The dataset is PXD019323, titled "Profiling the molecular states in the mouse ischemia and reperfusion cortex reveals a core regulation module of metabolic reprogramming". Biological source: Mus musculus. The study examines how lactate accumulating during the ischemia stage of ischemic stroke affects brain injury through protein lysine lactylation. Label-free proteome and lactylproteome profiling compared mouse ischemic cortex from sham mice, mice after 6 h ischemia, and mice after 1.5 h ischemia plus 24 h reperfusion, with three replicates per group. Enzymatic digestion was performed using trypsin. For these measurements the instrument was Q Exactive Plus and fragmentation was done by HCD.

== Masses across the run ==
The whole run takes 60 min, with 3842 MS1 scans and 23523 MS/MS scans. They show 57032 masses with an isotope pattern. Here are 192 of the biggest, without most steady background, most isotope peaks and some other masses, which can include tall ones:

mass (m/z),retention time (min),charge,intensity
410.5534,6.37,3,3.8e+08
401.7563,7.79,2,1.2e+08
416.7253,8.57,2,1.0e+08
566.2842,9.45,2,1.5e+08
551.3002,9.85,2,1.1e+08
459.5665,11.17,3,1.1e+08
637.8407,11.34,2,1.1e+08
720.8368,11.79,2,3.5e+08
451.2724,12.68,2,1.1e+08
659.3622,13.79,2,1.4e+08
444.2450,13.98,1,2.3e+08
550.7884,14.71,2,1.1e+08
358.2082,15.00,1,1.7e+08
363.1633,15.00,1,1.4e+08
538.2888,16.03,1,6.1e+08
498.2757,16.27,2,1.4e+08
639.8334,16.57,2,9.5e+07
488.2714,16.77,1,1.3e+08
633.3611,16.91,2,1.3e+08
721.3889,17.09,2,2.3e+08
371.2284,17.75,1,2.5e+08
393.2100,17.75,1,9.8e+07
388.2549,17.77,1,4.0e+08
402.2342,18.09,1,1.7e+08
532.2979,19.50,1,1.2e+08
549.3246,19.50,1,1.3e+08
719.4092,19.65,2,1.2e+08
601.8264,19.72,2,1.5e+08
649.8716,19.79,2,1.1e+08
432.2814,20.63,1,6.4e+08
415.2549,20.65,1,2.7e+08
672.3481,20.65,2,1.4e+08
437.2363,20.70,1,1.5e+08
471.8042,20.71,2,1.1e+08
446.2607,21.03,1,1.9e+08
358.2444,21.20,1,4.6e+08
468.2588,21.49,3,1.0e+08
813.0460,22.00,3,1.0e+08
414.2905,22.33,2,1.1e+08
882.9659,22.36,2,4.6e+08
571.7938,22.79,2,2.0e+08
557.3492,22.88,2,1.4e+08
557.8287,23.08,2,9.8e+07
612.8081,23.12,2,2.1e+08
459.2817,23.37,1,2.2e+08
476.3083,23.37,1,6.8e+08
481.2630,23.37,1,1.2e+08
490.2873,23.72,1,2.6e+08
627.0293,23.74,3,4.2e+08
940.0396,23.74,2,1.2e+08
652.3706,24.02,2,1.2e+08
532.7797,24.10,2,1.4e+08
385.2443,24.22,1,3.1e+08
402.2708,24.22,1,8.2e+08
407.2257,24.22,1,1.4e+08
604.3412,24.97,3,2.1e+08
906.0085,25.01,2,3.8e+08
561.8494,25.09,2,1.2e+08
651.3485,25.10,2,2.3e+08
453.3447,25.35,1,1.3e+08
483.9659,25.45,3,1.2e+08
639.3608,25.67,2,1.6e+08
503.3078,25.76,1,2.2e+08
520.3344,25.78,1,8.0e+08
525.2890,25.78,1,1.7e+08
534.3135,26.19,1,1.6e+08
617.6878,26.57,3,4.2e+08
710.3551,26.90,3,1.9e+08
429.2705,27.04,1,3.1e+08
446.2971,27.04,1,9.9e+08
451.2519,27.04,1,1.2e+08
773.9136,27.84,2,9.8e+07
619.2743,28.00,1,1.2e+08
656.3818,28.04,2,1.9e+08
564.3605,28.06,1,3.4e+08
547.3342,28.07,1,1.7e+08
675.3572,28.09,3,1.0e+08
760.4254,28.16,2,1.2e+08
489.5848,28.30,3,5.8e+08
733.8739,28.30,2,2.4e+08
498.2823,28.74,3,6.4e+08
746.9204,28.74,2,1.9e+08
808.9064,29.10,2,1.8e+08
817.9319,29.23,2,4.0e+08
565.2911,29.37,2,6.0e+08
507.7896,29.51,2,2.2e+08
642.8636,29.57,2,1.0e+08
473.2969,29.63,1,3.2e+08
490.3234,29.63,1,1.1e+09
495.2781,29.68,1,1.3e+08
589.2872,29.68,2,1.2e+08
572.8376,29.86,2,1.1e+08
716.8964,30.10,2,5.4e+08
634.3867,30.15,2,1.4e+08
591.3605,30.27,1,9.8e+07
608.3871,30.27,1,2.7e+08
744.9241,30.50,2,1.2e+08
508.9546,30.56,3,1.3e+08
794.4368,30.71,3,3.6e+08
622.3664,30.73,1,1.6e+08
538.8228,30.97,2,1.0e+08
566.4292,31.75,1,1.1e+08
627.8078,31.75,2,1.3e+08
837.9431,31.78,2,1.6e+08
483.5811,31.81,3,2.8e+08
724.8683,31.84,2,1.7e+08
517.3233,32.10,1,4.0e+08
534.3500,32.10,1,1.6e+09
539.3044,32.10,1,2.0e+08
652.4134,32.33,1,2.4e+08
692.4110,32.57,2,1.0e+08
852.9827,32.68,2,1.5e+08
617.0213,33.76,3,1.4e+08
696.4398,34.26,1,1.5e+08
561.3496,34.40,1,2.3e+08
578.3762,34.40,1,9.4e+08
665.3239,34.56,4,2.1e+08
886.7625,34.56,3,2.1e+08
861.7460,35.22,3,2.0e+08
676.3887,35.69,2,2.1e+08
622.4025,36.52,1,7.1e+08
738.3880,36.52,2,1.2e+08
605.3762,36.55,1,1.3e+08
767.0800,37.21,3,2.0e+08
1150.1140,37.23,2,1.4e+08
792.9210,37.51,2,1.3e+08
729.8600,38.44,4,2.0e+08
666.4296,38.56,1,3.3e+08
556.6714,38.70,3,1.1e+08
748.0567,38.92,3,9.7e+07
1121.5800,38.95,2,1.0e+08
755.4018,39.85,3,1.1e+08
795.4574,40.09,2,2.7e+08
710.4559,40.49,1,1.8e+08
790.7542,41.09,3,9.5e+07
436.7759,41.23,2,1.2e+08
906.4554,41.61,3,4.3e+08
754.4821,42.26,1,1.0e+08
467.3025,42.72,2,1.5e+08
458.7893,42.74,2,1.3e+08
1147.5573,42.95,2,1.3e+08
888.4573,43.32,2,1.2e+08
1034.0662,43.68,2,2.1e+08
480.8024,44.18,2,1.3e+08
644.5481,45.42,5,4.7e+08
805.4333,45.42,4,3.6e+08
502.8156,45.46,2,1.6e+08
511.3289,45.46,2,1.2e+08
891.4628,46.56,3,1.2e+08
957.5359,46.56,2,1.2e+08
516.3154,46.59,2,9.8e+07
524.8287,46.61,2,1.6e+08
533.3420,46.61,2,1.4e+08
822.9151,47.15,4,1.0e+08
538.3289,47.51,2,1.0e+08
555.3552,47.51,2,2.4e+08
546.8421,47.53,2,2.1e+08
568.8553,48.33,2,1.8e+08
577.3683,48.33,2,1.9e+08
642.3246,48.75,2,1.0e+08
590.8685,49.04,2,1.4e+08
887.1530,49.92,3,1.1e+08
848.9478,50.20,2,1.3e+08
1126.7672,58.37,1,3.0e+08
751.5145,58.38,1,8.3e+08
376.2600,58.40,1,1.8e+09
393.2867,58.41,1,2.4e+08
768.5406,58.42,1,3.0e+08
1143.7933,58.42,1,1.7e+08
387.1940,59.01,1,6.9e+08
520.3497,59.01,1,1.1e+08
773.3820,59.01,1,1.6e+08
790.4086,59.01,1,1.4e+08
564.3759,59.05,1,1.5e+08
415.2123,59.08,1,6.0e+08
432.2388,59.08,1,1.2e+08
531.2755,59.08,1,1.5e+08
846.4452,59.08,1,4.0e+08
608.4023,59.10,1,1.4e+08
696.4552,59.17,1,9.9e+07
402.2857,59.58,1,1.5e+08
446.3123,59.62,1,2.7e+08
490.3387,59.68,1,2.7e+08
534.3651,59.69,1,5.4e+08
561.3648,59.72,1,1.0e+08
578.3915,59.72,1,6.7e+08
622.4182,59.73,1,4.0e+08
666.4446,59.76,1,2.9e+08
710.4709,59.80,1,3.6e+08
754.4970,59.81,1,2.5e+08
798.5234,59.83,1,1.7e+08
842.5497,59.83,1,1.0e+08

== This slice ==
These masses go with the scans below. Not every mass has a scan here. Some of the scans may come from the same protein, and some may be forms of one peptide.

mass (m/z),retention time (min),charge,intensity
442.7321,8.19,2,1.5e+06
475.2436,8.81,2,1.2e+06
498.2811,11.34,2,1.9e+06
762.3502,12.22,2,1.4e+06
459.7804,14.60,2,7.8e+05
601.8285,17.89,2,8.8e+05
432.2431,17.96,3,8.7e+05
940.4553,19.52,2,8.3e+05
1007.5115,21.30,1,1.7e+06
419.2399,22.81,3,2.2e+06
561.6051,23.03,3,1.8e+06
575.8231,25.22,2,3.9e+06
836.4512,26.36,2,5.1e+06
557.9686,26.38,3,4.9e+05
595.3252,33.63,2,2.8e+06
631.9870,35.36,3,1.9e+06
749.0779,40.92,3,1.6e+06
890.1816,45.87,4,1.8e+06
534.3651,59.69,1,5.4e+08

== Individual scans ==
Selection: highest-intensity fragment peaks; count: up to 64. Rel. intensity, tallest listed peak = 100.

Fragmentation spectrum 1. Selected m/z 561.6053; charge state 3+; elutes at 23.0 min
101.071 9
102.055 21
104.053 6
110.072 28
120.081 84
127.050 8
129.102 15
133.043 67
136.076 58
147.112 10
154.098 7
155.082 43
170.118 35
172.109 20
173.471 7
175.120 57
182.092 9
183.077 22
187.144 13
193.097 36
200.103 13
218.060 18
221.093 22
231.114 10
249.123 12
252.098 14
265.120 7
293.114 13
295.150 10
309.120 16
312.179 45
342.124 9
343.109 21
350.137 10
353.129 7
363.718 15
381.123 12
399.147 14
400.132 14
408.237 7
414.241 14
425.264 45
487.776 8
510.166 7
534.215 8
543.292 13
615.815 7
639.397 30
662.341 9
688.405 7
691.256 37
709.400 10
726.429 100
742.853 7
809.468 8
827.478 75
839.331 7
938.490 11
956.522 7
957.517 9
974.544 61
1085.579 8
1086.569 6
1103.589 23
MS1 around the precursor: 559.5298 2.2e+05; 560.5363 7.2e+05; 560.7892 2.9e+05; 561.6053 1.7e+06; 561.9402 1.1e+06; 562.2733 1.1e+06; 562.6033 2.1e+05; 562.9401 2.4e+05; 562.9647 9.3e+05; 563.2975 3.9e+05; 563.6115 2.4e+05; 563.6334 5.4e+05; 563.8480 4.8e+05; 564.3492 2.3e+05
Fragment assignments:
175.12 → y1 +R
312.18 → y2 +H
425.26 → y3 +L
639.40 → y4 +K(hib)
726.43 → y5 +S
363.72 → y5^2+
827.48 → y6 +T
414.24 → y6^2+
974.54 → y7 +F
487.78 → y7^2+
1103.59 → y8 +E
662.34 → y10^2+ +GY
200.10 → b2 +QA
295.15 → y2-NH3
408.24 → y3-NH3
709.40 → y5-NH3
809.47 → y6-H2O
957.52 → y7-NH3
1085.58 → y8-H2O
1086.57 → y8-NH3
543.29 → y8-H2O^2+
182.09 → b2-H2O
183.08 → b2-NH3
342.12 → b3-H2O
343.11 → b3-NH3
399.15 → b4-H2O
400.13 → b4-NH3
691.26 → b6-H2O
101.07 → a1
172.11 → a2
193.10 → internal GY-CO
218.06 → internal C(cam)G
221.09 → internal GY
231.11 → internal FT-H2O
249.12 → internal FT
265.12 → internal YE-CO
293.11 → internal YE
350.14 → internal GYE
381.12 → internal C(cam)GY
510.17 → internal C(cam)GYE
102.06 → imm E
110.07 → imm H
120.08 → imm F
133.04 → imm C(cam)
136.08 → imm Y
Putative IDs: {"QAC(cam)GYEFTSK(hib)LHR": "very likely, 90%"}
From: Cullin-2 (Cul2, Q9D4H8)

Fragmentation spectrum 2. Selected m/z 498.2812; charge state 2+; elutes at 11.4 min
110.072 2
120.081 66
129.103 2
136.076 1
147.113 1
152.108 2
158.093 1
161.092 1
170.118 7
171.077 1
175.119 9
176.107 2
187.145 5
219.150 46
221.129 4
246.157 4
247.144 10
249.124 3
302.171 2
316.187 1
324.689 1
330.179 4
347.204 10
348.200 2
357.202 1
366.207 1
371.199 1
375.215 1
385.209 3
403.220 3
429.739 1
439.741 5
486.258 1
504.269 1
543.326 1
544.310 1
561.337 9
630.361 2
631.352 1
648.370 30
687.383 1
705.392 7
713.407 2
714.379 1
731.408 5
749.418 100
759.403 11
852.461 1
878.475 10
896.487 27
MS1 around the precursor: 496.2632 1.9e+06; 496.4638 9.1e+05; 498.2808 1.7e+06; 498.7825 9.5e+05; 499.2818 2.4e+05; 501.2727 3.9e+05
Fragment assignments:
175.12 → y1 +R
246.16 → y2 +A
347.20 → y3 +T
561.34 → y4 +K(hib)
648.37 → y5 +S
324.69 → y5^2+
749.42 → y6 +T
375.22 → y6^2+
896.49 → y7 +F
247.14 → b2 +VF
158.09 → y1-NH3
543.33 → y4-H2O
544.31 → y4-NH3
630.36 → y5-H2O
731.41 → y6-H2O
366.21 → y6-H2O^2+
878.48 → y7-H2O
439.74 → y7-H2O^2+
330.18 → b3-H2O
631.35 → b5-H2O
219.15 → a2
221.13 → internal FT-CO
249.12 → internal FT
302.17 → internal SK(hib)
316.19 → internal K(hib)T
385.21 → internal TSK(hib)-H2O
403.22 → internal TSK(hib)
504.27 → internal TSK(hib)T
120.08 → imm F
Putative IDs: {"VFTSK(hib)TAR": "very likely, 90%"}
From: Kinesin-like protein KIF21A (Kif21a, Q9QXL2)

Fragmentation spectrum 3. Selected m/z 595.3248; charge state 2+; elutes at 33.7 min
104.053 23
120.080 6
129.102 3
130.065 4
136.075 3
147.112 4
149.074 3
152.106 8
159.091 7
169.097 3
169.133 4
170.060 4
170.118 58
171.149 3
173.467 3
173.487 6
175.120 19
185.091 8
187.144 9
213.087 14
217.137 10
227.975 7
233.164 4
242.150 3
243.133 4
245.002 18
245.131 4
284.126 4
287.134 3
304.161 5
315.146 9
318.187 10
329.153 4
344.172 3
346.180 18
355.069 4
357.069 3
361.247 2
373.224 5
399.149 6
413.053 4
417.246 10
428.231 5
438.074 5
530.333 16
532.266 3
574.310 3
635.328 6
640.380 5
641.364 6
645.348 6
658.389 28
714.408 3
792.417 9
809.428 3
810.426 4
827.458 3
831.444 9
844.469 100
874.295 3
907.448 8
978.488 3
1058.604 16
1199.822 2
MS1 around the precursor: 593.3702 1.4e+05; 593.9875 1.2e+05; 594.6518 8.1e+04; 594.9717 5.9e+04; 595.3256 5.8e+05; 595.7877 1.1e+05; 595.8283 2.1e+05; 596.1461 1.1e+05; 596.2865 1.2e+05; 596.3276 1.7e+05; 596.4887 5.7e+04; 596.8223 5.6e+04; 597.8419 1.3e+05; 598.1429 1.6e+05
Fragment assignments:
175.12 → y1 +R
304.16 → y2 +E
417.25 → y3 +L
530.33 → y4 +L
658.39 → y5 +Q
844.47 → y6 +W
1058.60 → y7 +K(hib)
346.18 → b2 +MK(hib)
532.27 → b3 +W
287.13 → y2-NH3
640.38 → y5-H2O
641.36 → y5-NH3
329.15 → b2-NH3
318.19 → a2
242.15 → internal QL
243.13 → internal LE
315.15 → internal WQ
428.23 → internal WQL
104.05 → imm M
159.09 → imm W
Putative IDs: {"MK(hib)WQLLER": "very likely, 90%"}
From: Kinesin-like protein KIF21A (Kif21a, Q9QXL2)

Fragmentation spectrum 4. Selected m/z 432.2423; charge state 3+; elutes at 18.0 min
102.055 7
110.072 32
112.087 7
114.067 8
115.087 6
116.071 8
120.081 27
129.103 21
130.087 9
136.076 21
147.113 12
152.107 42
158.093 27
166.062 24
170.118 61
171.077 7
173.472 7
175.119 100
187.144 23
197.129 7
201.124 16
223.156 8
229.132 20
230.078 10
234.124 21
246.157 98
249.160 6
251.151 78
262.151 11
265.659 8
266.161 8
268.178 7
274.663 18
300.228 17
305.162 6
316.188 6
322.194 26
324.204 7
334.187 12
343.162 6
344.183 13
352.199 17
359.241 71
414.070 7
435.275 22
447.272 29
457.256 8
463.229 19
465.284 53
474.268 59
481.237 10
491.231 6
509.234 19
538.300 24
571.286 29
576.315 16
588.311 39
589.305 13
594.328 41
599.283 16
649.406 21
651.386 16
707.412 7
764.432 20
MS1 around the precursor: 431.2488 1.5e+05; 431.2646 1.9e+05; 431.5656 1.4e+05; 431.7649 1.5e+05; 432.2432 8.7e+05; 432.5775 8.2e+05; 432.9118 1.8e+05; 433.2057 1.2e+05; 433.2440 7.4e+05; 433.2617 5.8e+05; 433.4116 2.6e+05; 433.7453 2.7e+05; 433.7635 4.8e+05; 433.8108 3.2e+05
Fragment assignments:
175.12 → y1 +R
246.16 → y2 +A
359.24 → y3 +L
474.27 → y4 +D
588.31 → y5 +N
251.15 → b2 +IH
465.28 → b3 +K(hib)
594.33 → b4 +E
707.41 → b5 +L
158.09 → y1-NH3
229.13 → y2-NH3
571.29 → y5-NH3
447.27 → b3-H2O
576.32 → b4-H2O
223.16 → a2
230.08 → internal ND
316.19 → internal K(hib)E-CO
324.20 → internal HK(hib)-CO
343.16 → internal LND
344.18 → internal K(hib)E
352.20 → internal HK(hib)
102.06 → imm E
110.07 → imm H
112.09 → imm R-NH3
Putative IDs: {"IHK(hib)ELNDLAR": "very likely, 90%"}
From: Ubiquitin-conjugating enzyme E2 D2 (Ube2d2, P62838)

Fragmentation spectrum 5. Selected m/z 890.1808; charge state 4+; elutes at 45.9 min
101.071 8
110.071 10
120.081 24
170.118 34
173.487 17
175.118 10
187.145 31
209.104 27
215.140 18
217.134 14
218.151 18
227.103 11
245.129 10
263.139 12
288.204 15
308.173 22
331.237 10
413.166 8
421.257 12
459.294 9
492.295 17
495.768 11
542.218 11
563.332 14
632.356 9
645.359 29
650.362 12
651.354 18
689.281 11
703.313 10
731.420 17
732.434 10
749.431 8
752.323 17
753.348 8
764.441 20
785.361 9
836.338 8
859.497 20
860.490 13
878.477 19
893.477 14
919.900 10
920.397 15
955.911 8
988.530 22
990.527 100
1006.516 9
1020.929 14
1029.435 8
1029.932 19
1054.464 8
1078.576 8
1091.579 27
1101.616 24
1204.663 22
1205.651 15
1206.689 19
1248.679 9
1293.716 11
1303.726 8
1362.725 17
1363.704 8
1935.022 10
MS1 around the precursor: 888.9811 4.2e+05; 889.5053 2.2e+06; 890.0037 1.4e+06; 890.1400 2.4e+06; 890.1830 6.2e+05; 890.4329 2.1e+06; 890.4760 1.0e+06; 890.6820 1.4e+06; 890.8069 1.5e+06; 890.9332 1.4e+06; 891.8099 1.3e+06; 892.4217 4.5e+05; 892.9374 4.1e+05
Fragment assignments:
175.12 → y1 +R
288.20 → y2 +L
651.35 → y5 +YAE
764.44 → y6 +L
893.48 → y7 +E
990.53 → y8 +P
495.77 → y8^2+
1091.58 → y9 +T
1204.66 → y10 +L
1303.73 → y11 +V
245.13 → b2 +FP
689.28 → b6
836.34 → b7 +F
919.90 → b16^2+
1020.93 → b18^2+ +MA
752.32 → b19^3+ +K(hib)
785.36 → b20^3+ +V
542.22 → b5-H2O
217.13 → a2
413.17 → internal PAED
110.07 → imm H
120.08 → imm F
920.40 → b16^2+ isotope
Putative IDs: {"FPAEDEFPDLSSHN(deam)NHMAK(hib)VLTPELYAELR": "long shot, 20%", "FPAEDEFPDLSSHNN(deam)HMAK(hib)VLTPELYAELR": "long shot, 20%"}
From: Creatine kinase B-type (Ckb, Q04447), if the peptide is right

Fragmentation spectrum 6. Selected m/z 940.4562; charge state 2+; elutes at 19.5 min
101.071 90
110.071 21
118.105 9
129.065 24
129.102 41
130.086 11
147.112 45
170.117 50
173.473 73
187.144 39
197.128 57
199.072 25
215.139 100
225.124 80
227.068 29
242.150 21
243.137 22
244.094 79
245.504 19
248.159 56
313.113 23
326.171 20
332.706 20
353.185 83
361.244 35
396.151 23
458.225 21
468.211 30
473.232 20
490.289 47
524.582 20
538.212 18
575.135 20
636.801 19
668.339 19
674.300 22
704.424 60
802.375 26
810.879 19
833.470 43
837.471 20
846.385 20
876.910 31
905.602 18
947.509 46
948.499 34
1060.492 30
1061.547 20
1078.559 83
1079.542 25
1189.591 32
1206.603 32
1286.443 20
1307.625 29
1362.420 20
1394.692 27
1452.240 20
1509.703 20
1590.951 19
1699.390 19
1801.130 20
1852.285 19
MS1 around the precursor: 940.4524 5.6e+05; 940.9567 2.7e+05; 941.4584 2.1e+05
Fragment assignments:
147.11 → y1 +K
248.16 → y2 +T
361.24 → y3 +L
490.29 → y4 +E
704.42 → y5 +K(hib)
833.47 → y6 +E
947.51 → y7 +N
1078.56 → y8 +M
1206.60 → y9 +Q
1307.63 → y10 +T
1394.69 → y11 +S
1509.70 → y12 +D
243.14 → b2 +EL
674.30 → b6
129.10 → y1-H2O
130.09 → y1-NH3
1189.59 → y9-NH3
810.88 → y13-NH3^2+
225.12 → b2-H2O
353.19 → b3-H2O
468.21 → b4-H2O
215.14 → a2
242.15 → internal LQ
244.09 → internal QD
458.23 → internal NEK(hib)
101.07 → imm Q
Putative IDs: {"ELQDSTQMNEK(hib)ELTK": "very likely, 90%"}
From: Cullin-2 (Cul2, Q9D4H8)

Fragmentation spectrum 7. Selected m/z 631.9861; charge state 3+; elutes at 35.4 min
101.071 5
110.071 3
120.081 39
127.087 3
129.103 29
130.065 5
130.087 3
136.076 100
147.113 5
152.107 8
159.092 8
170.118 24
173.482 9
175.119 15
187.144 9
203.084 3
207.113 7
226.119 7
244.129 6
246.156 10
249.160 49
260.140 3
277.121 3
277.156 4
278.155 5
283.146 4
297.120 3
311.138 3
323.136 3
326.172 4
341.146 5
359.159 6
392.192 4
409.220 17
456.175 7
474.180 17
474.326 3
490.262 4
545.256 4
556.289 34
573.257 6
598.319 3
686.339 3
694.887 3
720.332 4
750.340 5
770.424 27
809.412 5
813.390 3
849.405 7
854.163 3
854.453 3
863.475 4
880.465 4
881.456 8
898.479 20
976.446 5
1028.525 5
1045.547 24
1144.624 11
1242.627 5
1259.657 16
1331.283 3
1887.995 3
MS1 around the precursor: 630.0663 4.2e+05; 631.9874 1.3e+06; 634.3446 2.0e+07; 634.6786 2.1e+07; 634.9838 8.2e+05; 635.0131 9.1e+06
Fragment assignments:
175.12 → y1 +R
246.16 → y2 +A
409.22 → y3 +Y
556.29 → y4 +F
770.42 → y5 +K(hib)
898.48 → y6 +Q
1045.55 → y7 +F
1144.62 → y8 +V
1259.66 → y9 +D
809.41 → y12^2+ +DDK
277.16 → b2 +YI
750.34 → b6
849.41 → b7 +V
392.19 → y3-NH3
881.46 → y6-NH3
1028.53 → y7-NH3
1242.63 → y9-NH3
249.16 → a2
244.13 → internal DK
359.16 → internal DDK
101.07 → imm Q
120.08 → imm F
136.08 → imm Y
Putative IDs: {"YIDDKDVFQK(hib)FYAR": "very likely, 90%"}
From: Cullin-2 (Cul2, Q9D4H8)

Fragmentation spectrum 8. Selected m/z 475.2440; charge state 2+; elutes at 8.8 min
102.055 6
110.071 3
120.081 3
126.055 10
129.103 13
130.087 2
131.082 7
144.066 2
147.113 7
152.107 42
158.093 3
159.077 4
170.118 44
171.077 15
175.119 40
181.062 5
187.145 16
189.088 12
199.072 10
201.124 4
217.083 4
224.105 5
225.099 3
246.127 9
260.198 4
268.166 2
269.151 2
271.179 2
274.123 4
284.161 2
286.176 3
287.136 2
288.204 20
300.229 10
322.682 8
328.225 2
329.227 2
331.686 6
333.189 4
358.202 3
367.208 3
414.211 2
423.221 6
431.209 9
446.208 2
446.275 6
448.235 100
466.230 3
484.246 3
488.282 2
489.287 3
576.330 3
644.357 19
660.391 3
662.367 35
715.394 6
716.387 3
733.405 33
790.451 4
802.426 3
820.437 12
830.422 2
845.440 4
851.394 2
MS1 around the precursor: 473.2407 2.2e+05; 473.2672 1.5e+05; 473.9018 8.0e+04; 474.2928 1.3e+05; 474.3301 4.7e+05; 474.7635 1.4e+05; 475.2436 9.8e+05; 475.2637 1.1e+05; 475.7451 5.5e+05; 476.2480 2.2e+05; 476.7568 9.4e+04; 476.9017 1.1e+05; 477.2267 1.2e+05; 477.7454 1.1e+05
Fragment assignments:
175.12 → y1 +R
288.20 → y2 +I
448.24 → y3 +C(cam)
662.37 → y4 +K(hib)
331.69 → y4^2+
733.41 → y5 +A
367.21 → y5^2+
820.44 → y6 +S
217.08 → b2 +ES
158.09 → y1-NH3
271.18 → y2-NH3
431.21 → y3-NH3
644.36 → y4-H2O
802.43 → y6-H2O
199.07 → b2-H2O
484.25 → b4-H2O
102.06 → a1
189.09 → a2
131.08 → internal SA-CO
159.08 → internal SA
246.13 → internal C(cam)I-CO
274.12 → internal C(cam)I
286.18 → internal AK(hib)
446.21 → internal AK(hib)C(cam)
Putative IDs: {"ESAK(hib)C(cam)IR": "very likely, 90%"}
From: Kinesin-like protein KIF21A (Kif21a, Q9QXL2)

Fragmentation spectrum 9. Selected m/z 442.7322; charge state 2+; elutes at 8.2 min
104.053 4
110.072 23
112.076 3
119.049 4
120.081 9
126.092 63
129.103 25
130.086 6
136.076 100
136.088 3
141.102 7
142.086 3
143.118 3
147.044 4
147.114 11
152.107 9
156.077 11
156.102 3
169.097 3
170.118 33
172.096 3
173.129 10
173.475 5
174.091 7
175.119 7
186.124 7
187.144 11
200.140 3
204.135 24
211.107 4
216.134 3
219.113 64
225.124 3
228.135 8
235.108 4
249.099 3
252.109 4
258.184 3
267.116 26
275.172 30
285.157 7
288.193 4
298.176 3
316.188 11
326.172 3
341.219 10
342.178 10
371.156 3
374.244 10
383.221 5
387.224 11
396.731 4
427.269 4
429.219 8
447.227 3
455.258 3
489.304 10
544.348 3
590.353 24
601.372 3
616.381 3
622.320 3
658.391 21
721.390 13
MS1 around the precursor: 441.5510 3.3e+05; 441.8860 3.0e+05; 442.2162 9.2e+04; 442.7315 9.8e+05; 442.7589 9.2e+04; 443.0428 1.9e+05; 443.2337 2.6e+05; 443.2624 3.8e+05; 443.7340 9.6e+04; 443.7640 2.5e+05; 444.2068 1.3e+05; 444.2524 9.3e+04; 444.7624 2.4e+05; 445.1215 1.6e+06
Fragment assignments:
147.11 → y1 +K
204.14 → y2 +G
275.17 → y3 +A
489.30 → y4 +K(hib)
590.35 → y5 +T
721.39 → y6 +M
129.10 → y1-H2O
130.09 → y1-NH3
186.12 → y2-H2O
267.12 → a2
387.22 → internal TK(hib)A
429.22 → internal MTK(hib)-H2O
447.23 → internal MTK(hib)
104.05 → imm M
136.08 → imm Y
Putative IDs: {"YMTK(hib)AGK": "very likely, 90%"}
From: AP-3 complex subunit mu-2 (Ap3m2, Q8R2R9)

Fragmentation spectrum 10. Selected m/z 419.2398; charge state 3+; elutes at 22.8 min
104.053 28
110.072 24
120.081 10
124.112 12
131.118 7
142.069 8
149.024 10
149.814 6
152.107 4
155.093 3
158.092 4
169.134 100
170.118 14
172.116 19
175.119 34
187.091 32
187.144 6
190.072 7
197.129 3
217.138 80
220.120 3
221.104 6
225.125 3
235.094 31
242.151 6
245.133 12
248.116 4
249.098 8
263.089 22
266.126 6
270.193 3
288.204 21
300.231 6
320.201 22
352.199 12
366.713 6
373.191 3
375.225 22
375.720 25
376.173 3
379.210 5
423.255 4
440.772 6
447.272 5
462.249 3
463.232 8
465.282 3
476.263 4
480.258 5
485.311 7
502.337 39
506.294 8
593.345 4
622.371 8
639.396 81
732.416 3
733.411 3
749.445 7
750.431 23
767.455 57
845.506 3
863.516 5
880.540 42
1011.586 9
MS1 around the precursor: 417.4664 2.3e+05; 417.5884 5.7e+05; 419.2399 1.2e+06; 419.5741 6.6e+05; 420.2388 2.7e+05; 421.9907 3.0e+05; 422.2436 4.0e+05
Fragment assignments:
175.12 → y1 +R
288.20 → y2 +I
502.34 → y3 +K(hib)
639.40 → y4 +H
320.20 → y4^2+
767.46 → y5 +Q
880.54 → y6 +L
440.77 → y6^2+
1011.59 → y7 +M
506.29 → y7^2+
245.13 → b2 +LM
376.17 → b3 +M
158.09 → y1-NH3
270.19 → y2-H2O
485.31 → y3-NH3
622.37 → y4-NH3
750.43 → y5-NH3
375.72 → y5-NH3^2+
863.52 → y6-NH3
217.14 → a2
235.09 → internal MM-CO
242.15 → internal LQ
263.09 → internal MM
266.13 → internal QH
352.20 → internal HK(hib)
373.19 → internal MLQ
379.21 → internal LQH
465.28 → internal HK(hib)I
480.26 → internal QHK(hib)
593.35 → internal LQHK(hib)
104.05 → imm M
110.07 → imm H
Putative IDs: {"LMMLQHK(hib)IR": "very likely, 90%"}
From: Kinesin-like protein KIF21A (Kif21a, Q9QXL2)

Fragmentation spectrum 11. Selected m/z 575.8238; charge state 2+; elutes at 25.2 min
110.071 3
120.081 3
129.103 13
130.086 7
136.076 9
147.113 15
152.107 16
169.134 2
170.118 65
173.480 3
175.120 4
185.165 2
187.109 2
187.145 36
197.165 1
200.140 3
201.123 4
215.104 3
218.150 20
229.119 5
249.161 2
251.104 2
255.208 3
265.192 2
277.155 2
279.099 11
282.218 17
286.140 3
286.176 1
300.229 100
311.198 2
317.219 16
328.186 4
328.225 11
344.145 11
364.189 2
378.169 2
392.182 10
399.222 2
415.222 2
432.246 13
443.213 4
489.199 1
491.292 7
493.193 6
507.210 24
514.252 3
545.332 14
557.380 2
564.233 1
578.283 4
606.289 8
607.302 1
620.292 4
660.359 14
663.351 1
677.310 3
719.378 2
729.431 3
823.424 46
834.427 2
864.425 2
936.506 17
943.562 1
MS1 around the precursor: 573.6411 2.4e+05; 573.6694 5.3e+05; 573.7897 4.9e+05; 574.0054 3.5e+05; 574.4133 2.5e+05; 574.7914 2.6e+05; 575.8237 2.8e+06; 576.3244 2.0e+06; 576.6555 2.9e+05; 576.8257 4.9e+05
Fragment assignments:
147.11 → y1 +K
218.15 → y2 +A
317.22 → y3 +V
432.25 → y4 +D
545.33 → y5 +I
660.36 → y6 +D
823.42 → y7 +Y
936.51 → y8 +L
328.23 → b2 +K(hib)L
491.29 → b3 +Y
834.43 → b6 +DID
129.10 → y1-H2O
130.09 → y1-NH3
200.14 → y2-H2O
201.12 → y2-NH3
415.22 → y4-NH3
311.20 → b2-NH3
187.15 → a1
300.23 → a2
187.11 → internal DV-CO
215.10 → internal DV
229.12 → internal DI
249.16 → internal LY-CO
251.10 → internal YD-CO
277.16 → internal LY
279.10 → internal YD
286.14 → internal DVA
328.19 → internal IDV
344.15 → internal DID
392.18 → internal LYD
399.22 → internal IDVA
443.21 → internal DIDV
507.21 → internal YDID
136.08 → imm Y
Putative IDs: {"K(hib)LYDIDVAK": "very likely, 90%"}
From: Large ribosomal subunit protein uL23 (Rpl23a, P62751)

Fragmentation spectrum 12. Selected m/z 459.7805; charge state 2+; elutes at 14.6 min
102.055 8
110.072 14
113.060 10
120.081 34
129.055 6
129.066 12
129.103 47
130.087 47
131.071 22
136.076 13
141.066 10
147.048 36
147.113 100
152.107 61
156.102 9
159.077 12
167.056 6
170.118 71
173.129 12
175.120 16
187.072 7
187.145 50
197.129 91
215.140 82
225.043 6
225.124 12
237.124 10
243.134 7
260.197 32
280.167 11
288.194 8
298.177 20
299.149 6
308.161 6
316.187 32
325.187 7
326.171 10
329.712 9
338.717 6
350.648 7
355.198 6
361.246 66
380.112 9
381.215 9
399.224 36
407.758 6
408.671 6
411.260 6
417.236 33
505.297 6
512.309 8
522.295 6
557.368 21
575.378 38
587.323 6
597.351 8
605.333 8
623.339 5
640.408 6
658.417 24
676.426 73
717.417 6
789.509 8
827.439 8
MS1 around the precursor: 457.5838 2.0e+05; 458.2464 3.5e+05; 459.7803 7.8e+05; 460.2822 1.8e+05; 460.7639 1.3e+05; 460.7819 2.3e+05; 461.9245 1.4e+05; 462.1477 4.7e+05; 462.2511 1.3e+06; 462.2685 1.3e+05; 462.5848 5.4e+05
Fragment assignments:
147.11 → y1 +K
260.20 → y2 +I
361.25 → y3 +T
575.38 → y4 +K(hib)
288.19 → y4^2+
676.43 → y5 +T
338.72 → y5^2+
789.51 → y6 +L
243.13 → b2 +EL
129.10 → y1-H2O
130.09 → y1-NH3
557.37 → y4-H2O
658.42 → y5-H2O
329.71 → y5-H2O^2+
225.12 → b2-H2O
326.17 → b3-H2O
102.06 → a1
215.14 → a2
316.19 → a3
399.22 → internal TK(hib)T-H2O
417.24 → internal TK(hib)T
Putative IDs: {"ELTK(hib)TIK": "very likely, 90%"}
From: Cullin-2 (Cul2, Q9D4H8)

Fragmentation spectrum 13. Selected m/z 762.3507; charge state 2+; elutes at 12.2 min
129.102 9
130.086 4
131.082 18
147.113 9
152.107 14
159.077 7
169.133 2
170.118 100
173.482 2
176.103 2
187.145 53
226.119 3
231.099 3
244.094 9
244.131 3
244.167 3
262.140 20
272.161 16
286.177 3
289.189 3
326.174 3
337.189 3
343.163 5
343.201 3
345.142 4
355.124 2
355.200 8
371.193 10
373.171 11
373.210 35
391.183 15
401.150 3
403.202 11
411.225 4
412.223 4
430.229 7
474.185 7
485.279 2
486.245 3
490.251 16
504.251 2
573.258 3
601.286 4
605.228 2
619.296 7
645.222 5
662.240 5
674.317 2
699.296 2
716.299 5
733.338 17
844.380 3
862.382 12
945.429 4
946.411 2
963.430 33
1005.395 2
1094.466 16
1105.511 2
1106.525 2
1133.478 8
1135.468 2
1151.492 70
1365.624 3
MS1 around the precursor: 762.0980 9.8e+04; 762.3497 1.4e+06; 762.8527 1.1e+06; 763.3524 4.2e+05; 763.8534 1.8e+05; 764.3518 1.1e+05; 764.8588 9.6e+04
Fragment assignments:
147.11 → y1 +K
262.14 → y2 +D
391.18 → y3 +E
490.25 → y4 +V
619.30 → y5 +E
733.34 → y6 +N
862.38 → y7 +E
963.43 → y8 +T
1094.47 → y9 +M
1151.49 → y10 +G
1365.62 → y11 +K(hib)
159.08 → b2 +SA
373.21 → b3 +K(hib)
430.23 → b4 +G
129.10 → y1-H2O
130.09 → y1-NH3
244.13 → y2-H2O
373.17 → y3-H2O
601.29 → y5-H2O
946.41 → y8-NH3
1133.48 → y10-H2O
674.32 → y11-H2O^2+
355.20 → b3-H2O
412.22 → b4-H2O
131.08 → a2
231.10 → internal TE
244.09 → internal EN
244.17 → internal K(hib)G-CO
272.16 → internal K(hib)G
286.18 → internal AK(hib)
343.16 → internal NEV
343.20 → internal AK(hib)G
345.14 → internal TEN
403.20 → internal K(hib)GM
474.19 → internal TENE
504.25 → internal K(hib)GMT
Putative IDs: {"SAK(hib)GMTENEVEDK": "very likely, 90%"}
From: Cullin-2 (Cul2, Q9D4H8)

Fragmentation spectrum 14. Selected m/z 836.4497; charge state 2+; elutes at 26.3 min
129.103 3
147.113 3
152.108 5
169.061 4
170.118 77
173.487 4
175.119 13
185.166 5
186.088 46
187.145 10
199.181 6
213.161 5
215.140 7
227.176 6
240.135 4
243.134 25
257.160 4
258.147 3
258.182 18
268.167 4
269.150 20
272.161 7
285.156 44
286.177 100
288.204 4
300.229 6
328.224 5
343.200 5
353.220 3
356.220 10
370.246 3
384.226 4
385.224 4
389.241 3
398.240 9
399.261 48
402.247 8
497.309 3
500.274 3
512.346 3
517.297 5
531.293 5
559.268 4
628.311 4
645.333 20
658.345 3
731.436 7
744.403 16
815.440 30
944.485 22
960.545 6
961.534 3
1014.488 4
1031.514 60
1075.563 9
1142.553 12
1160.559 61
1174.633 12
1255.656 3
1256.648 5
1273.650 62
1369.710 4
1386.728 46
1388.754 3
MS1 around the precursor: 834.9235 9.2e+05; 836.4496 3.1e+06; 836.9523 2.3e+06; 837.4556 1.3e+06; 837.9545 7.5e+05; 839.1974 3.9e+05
Fragment assignments:
175.12 → y1 +R
288.20 → y2 +L
402.25 → y3 +N
531.29 → y4 +E
645.33 → y5 +N
744.40 → y6 +V
815.44 → y7 +A
944.49 → y8 +E
1031.51 → y9 +S
1160.56 → y10 +E
1273.65 → y11 +L
1386.73 → y12 +L
286.18 → b2 +AK(hib)
399.26 → b3 +L
512.35 → b4 +L
385.22 → y3-NH3
628.31 → y5-NH3
1014.49 → y9-NH3
1142.55 → y10-H2O
1369.71 → y12-NH3
268.17 → b2-H2O
269.15 → b2-NH3
258.18 → a2
199.18 → internal LL-CO
215.14 → internal LE-CO
227.18 → internal LL
243.13 → internal LE
285.16 → internal AVN
300.23 → internal K(hib)L-CO
328.22 → internal K(hib)L
356.22 → internal LLE
Putative IDs: {"AK(hib)LLESEAVNENLR": "very likely, 90%"}
From: Kinesin-like protein KIF21A (Kif21a, Q9QXL2)

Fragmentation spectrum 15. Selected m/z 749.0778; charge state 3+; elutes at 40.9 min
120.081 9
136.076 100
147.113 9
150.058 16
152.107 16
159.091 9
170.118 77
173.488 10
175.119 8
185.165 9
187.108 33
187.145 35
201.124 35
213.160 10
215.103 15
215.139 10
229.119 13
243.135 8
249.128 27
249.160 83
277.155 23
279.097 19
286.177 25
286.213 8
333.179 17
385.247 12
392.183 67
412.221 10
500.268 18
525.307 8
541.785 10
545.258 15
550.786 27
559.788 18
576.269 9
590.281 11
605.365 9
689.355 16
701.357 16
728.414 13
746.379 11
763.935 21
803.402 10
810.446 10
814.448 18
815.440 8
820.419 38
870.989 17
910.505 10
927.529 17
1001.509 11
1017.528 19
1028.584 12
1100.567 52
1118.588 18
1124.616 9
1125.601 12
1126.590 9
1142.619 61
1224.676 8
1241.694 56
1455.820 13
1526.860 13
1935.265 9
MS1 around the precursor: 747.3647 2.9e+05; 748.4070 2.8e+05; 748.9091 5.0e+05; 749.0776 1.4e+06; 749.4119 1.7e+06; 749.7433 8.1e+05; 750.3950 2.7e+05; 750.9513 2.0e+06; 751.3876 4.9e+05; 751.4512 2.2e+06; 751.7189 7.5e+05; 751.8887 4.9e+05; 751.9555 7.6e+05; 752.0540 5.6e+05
Fragment assignments:
147.11 → y1 +K
333.18 → y3 +GE
545.26 → y5 +PD
701.36 → y6 +R
814.45 → y7 +I
927.53 → y8 +L
1028.58 → y9 +T
1142.62 → y10 +N
1241.69 → y11 +V
1455.82 → y12 +K(hib)
728.41 → y12^2+
1526.86 → y13 +A
763.94 → y13^2+
870.99 → y15^2+ +DV
277.16 → b2 +LY
392.18 → b3 +D
910.51 → y8-NH3
1124.62 → y10-H2O
1125.60 → y10-NH3
1224.68 → y11-NH3
249.16 → a2
187.11 → internal DV-CO
187.15 → internal TL-CO
201.12 → internal DI-CO
215.10 → internal DV
215.14 → internal TL
229.12 → internal DI
279.10 → internal YD
286.18 → internal AK(hib)
385.25 → internal VAK(hib)
136.08 → imm Y
Putative IDs: {"LYDIDVAK(hib)VNTLIRPDGEK": "very likely, 90%"}
From: Large ribosomal subunit protein uL23 (Rpl23a, P62751)

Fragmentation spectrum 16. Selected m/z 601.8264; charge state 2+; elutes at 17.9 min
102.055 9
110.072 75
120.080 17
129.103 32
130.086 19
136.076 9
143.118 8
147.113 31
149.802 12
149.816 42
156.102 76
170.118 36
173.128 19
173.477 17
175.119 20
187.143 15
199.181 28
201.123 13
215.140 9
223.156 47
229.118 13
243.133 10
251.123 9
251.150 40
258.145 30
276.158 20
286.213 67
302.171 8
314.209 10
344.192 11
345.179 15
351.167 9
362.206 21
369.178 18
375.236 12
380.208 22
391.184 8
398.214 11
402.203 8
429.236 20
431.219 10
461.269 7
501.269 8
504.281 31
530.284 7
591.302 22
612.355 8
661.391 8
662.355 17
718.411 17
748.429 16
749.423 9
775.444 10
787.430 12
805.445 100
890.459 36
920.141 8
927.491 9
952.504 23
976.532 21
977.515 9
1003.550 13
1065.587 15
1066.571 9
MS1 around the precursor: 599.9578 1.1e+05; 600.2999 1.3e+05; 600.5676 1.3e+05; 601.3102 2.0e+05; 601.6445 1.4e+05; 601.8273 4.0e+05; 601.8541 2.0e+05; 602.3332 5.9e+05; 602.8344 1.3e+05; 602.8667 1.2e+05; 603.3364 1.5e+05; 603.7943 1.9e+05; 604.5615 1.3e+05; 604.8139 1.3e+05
Fragment assignments:
147.11 → y1 +K
276.16 → y2 +E
391.18 → y3 +D
591.30 → y5 +SI
805.45 → y6 +K(hib)
952.50 → y7 +F
1065.59 → y8 +L
251.15 → b2 +HL
398.21 → b3 +F
612.36 → b4 +K(hib)
927.49 → b7 +SID
129.10 → y1-H2O
130.09 → y1-NH3
258.15 → y2-H2O
787.43 → y6-H2O
380.21 → b3-H2O
223.16 → a2
530.28 → internal K(hib)SID
102.06 → imm E
110.07 → imm H
120.08 → imm F
Putative IDs: {"HLFK(hib)SIDEK": "very likely, 90%"}
From: Kinesin-like protein KIF21A (Kif21a, Q9QXL2)

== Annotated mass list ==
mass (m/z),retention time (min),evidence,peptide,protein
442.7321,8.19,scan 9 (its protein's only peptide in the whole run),YMTK(hib)AGK,Ap3m2 (rests on one peptide)
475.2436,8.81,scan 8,ESAK(hib)C(cam)IR,Kif21a
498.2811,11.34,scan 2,VFTSK(hib)TAR,Kif21a
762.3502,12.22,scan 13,SAK(hib)GMTENEVEDK,Cul2
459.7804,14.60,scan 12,ELTK(hib)TIK,Cul2
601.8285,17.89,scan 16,HLFK(hib)SIDEK,Kif21a
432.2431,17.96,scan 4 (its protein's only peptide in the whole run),IHK(hib)ELNDLAR,Ube2d2 (rests on one peptide)
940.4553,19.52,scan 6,ELQDSTQMNEK(hib)ELTK,Cul2
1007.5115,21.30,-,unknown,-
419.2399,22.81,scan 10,LMMLQHK(hib)IR,Kif21a
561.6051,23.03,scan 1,QAC(cam)GYEFTSK(hib)LHR,Cul2
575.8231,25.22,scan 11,K(hib)LYDIDVAK,Rpl23a
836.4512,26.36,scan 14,AK(hib)LLESEAVNENLR,Kif21a
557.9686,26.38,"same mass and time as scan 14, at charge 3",AK(hib)LLESEAVNENLR,Kif21a
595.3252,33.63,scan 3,MK(hib)WQLLER,Kif21a
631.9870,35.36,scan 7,YIDDKDVFQK(hib)FYAR,Cul2
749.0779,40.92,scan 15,LYDIDVAK(hib)VNTLIRPDGEK,Rpl23a
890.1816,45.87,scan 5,FPAEDEFPDLSSHN(deam)NHMAK(hib)VLTPELYAELR (only a guess),"Ckb, if the peptide is right"
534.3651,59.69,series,"probably a PEG-type polymer or detergent, in a series 44.026 Da apart in neutral mass",-

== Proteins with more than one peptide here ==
- Scans 1, 6, 7, 12 and 13: 5 peptides of Cullin-2 (Cul2, Q9D4H8). These scans cover residues 402-414, 424-437, 463-475 and 598-615 of its 745 residues.
- Scans 2, 3, 8, 10, 14 and 16: 6 peptides of Kinesin-like protein KIF21A (Kif21a, Q9QXL2). These scans cover residues 120-128, 491-504, 684-692, 915-930 and 1415-1421 of its 1672 residues.
- Scans 11 and 15: 2 peptides of Large ribosomal subunit protein uL23 (Rpl23a, P62751). These scans cover residues 115-134 of its 156 residues.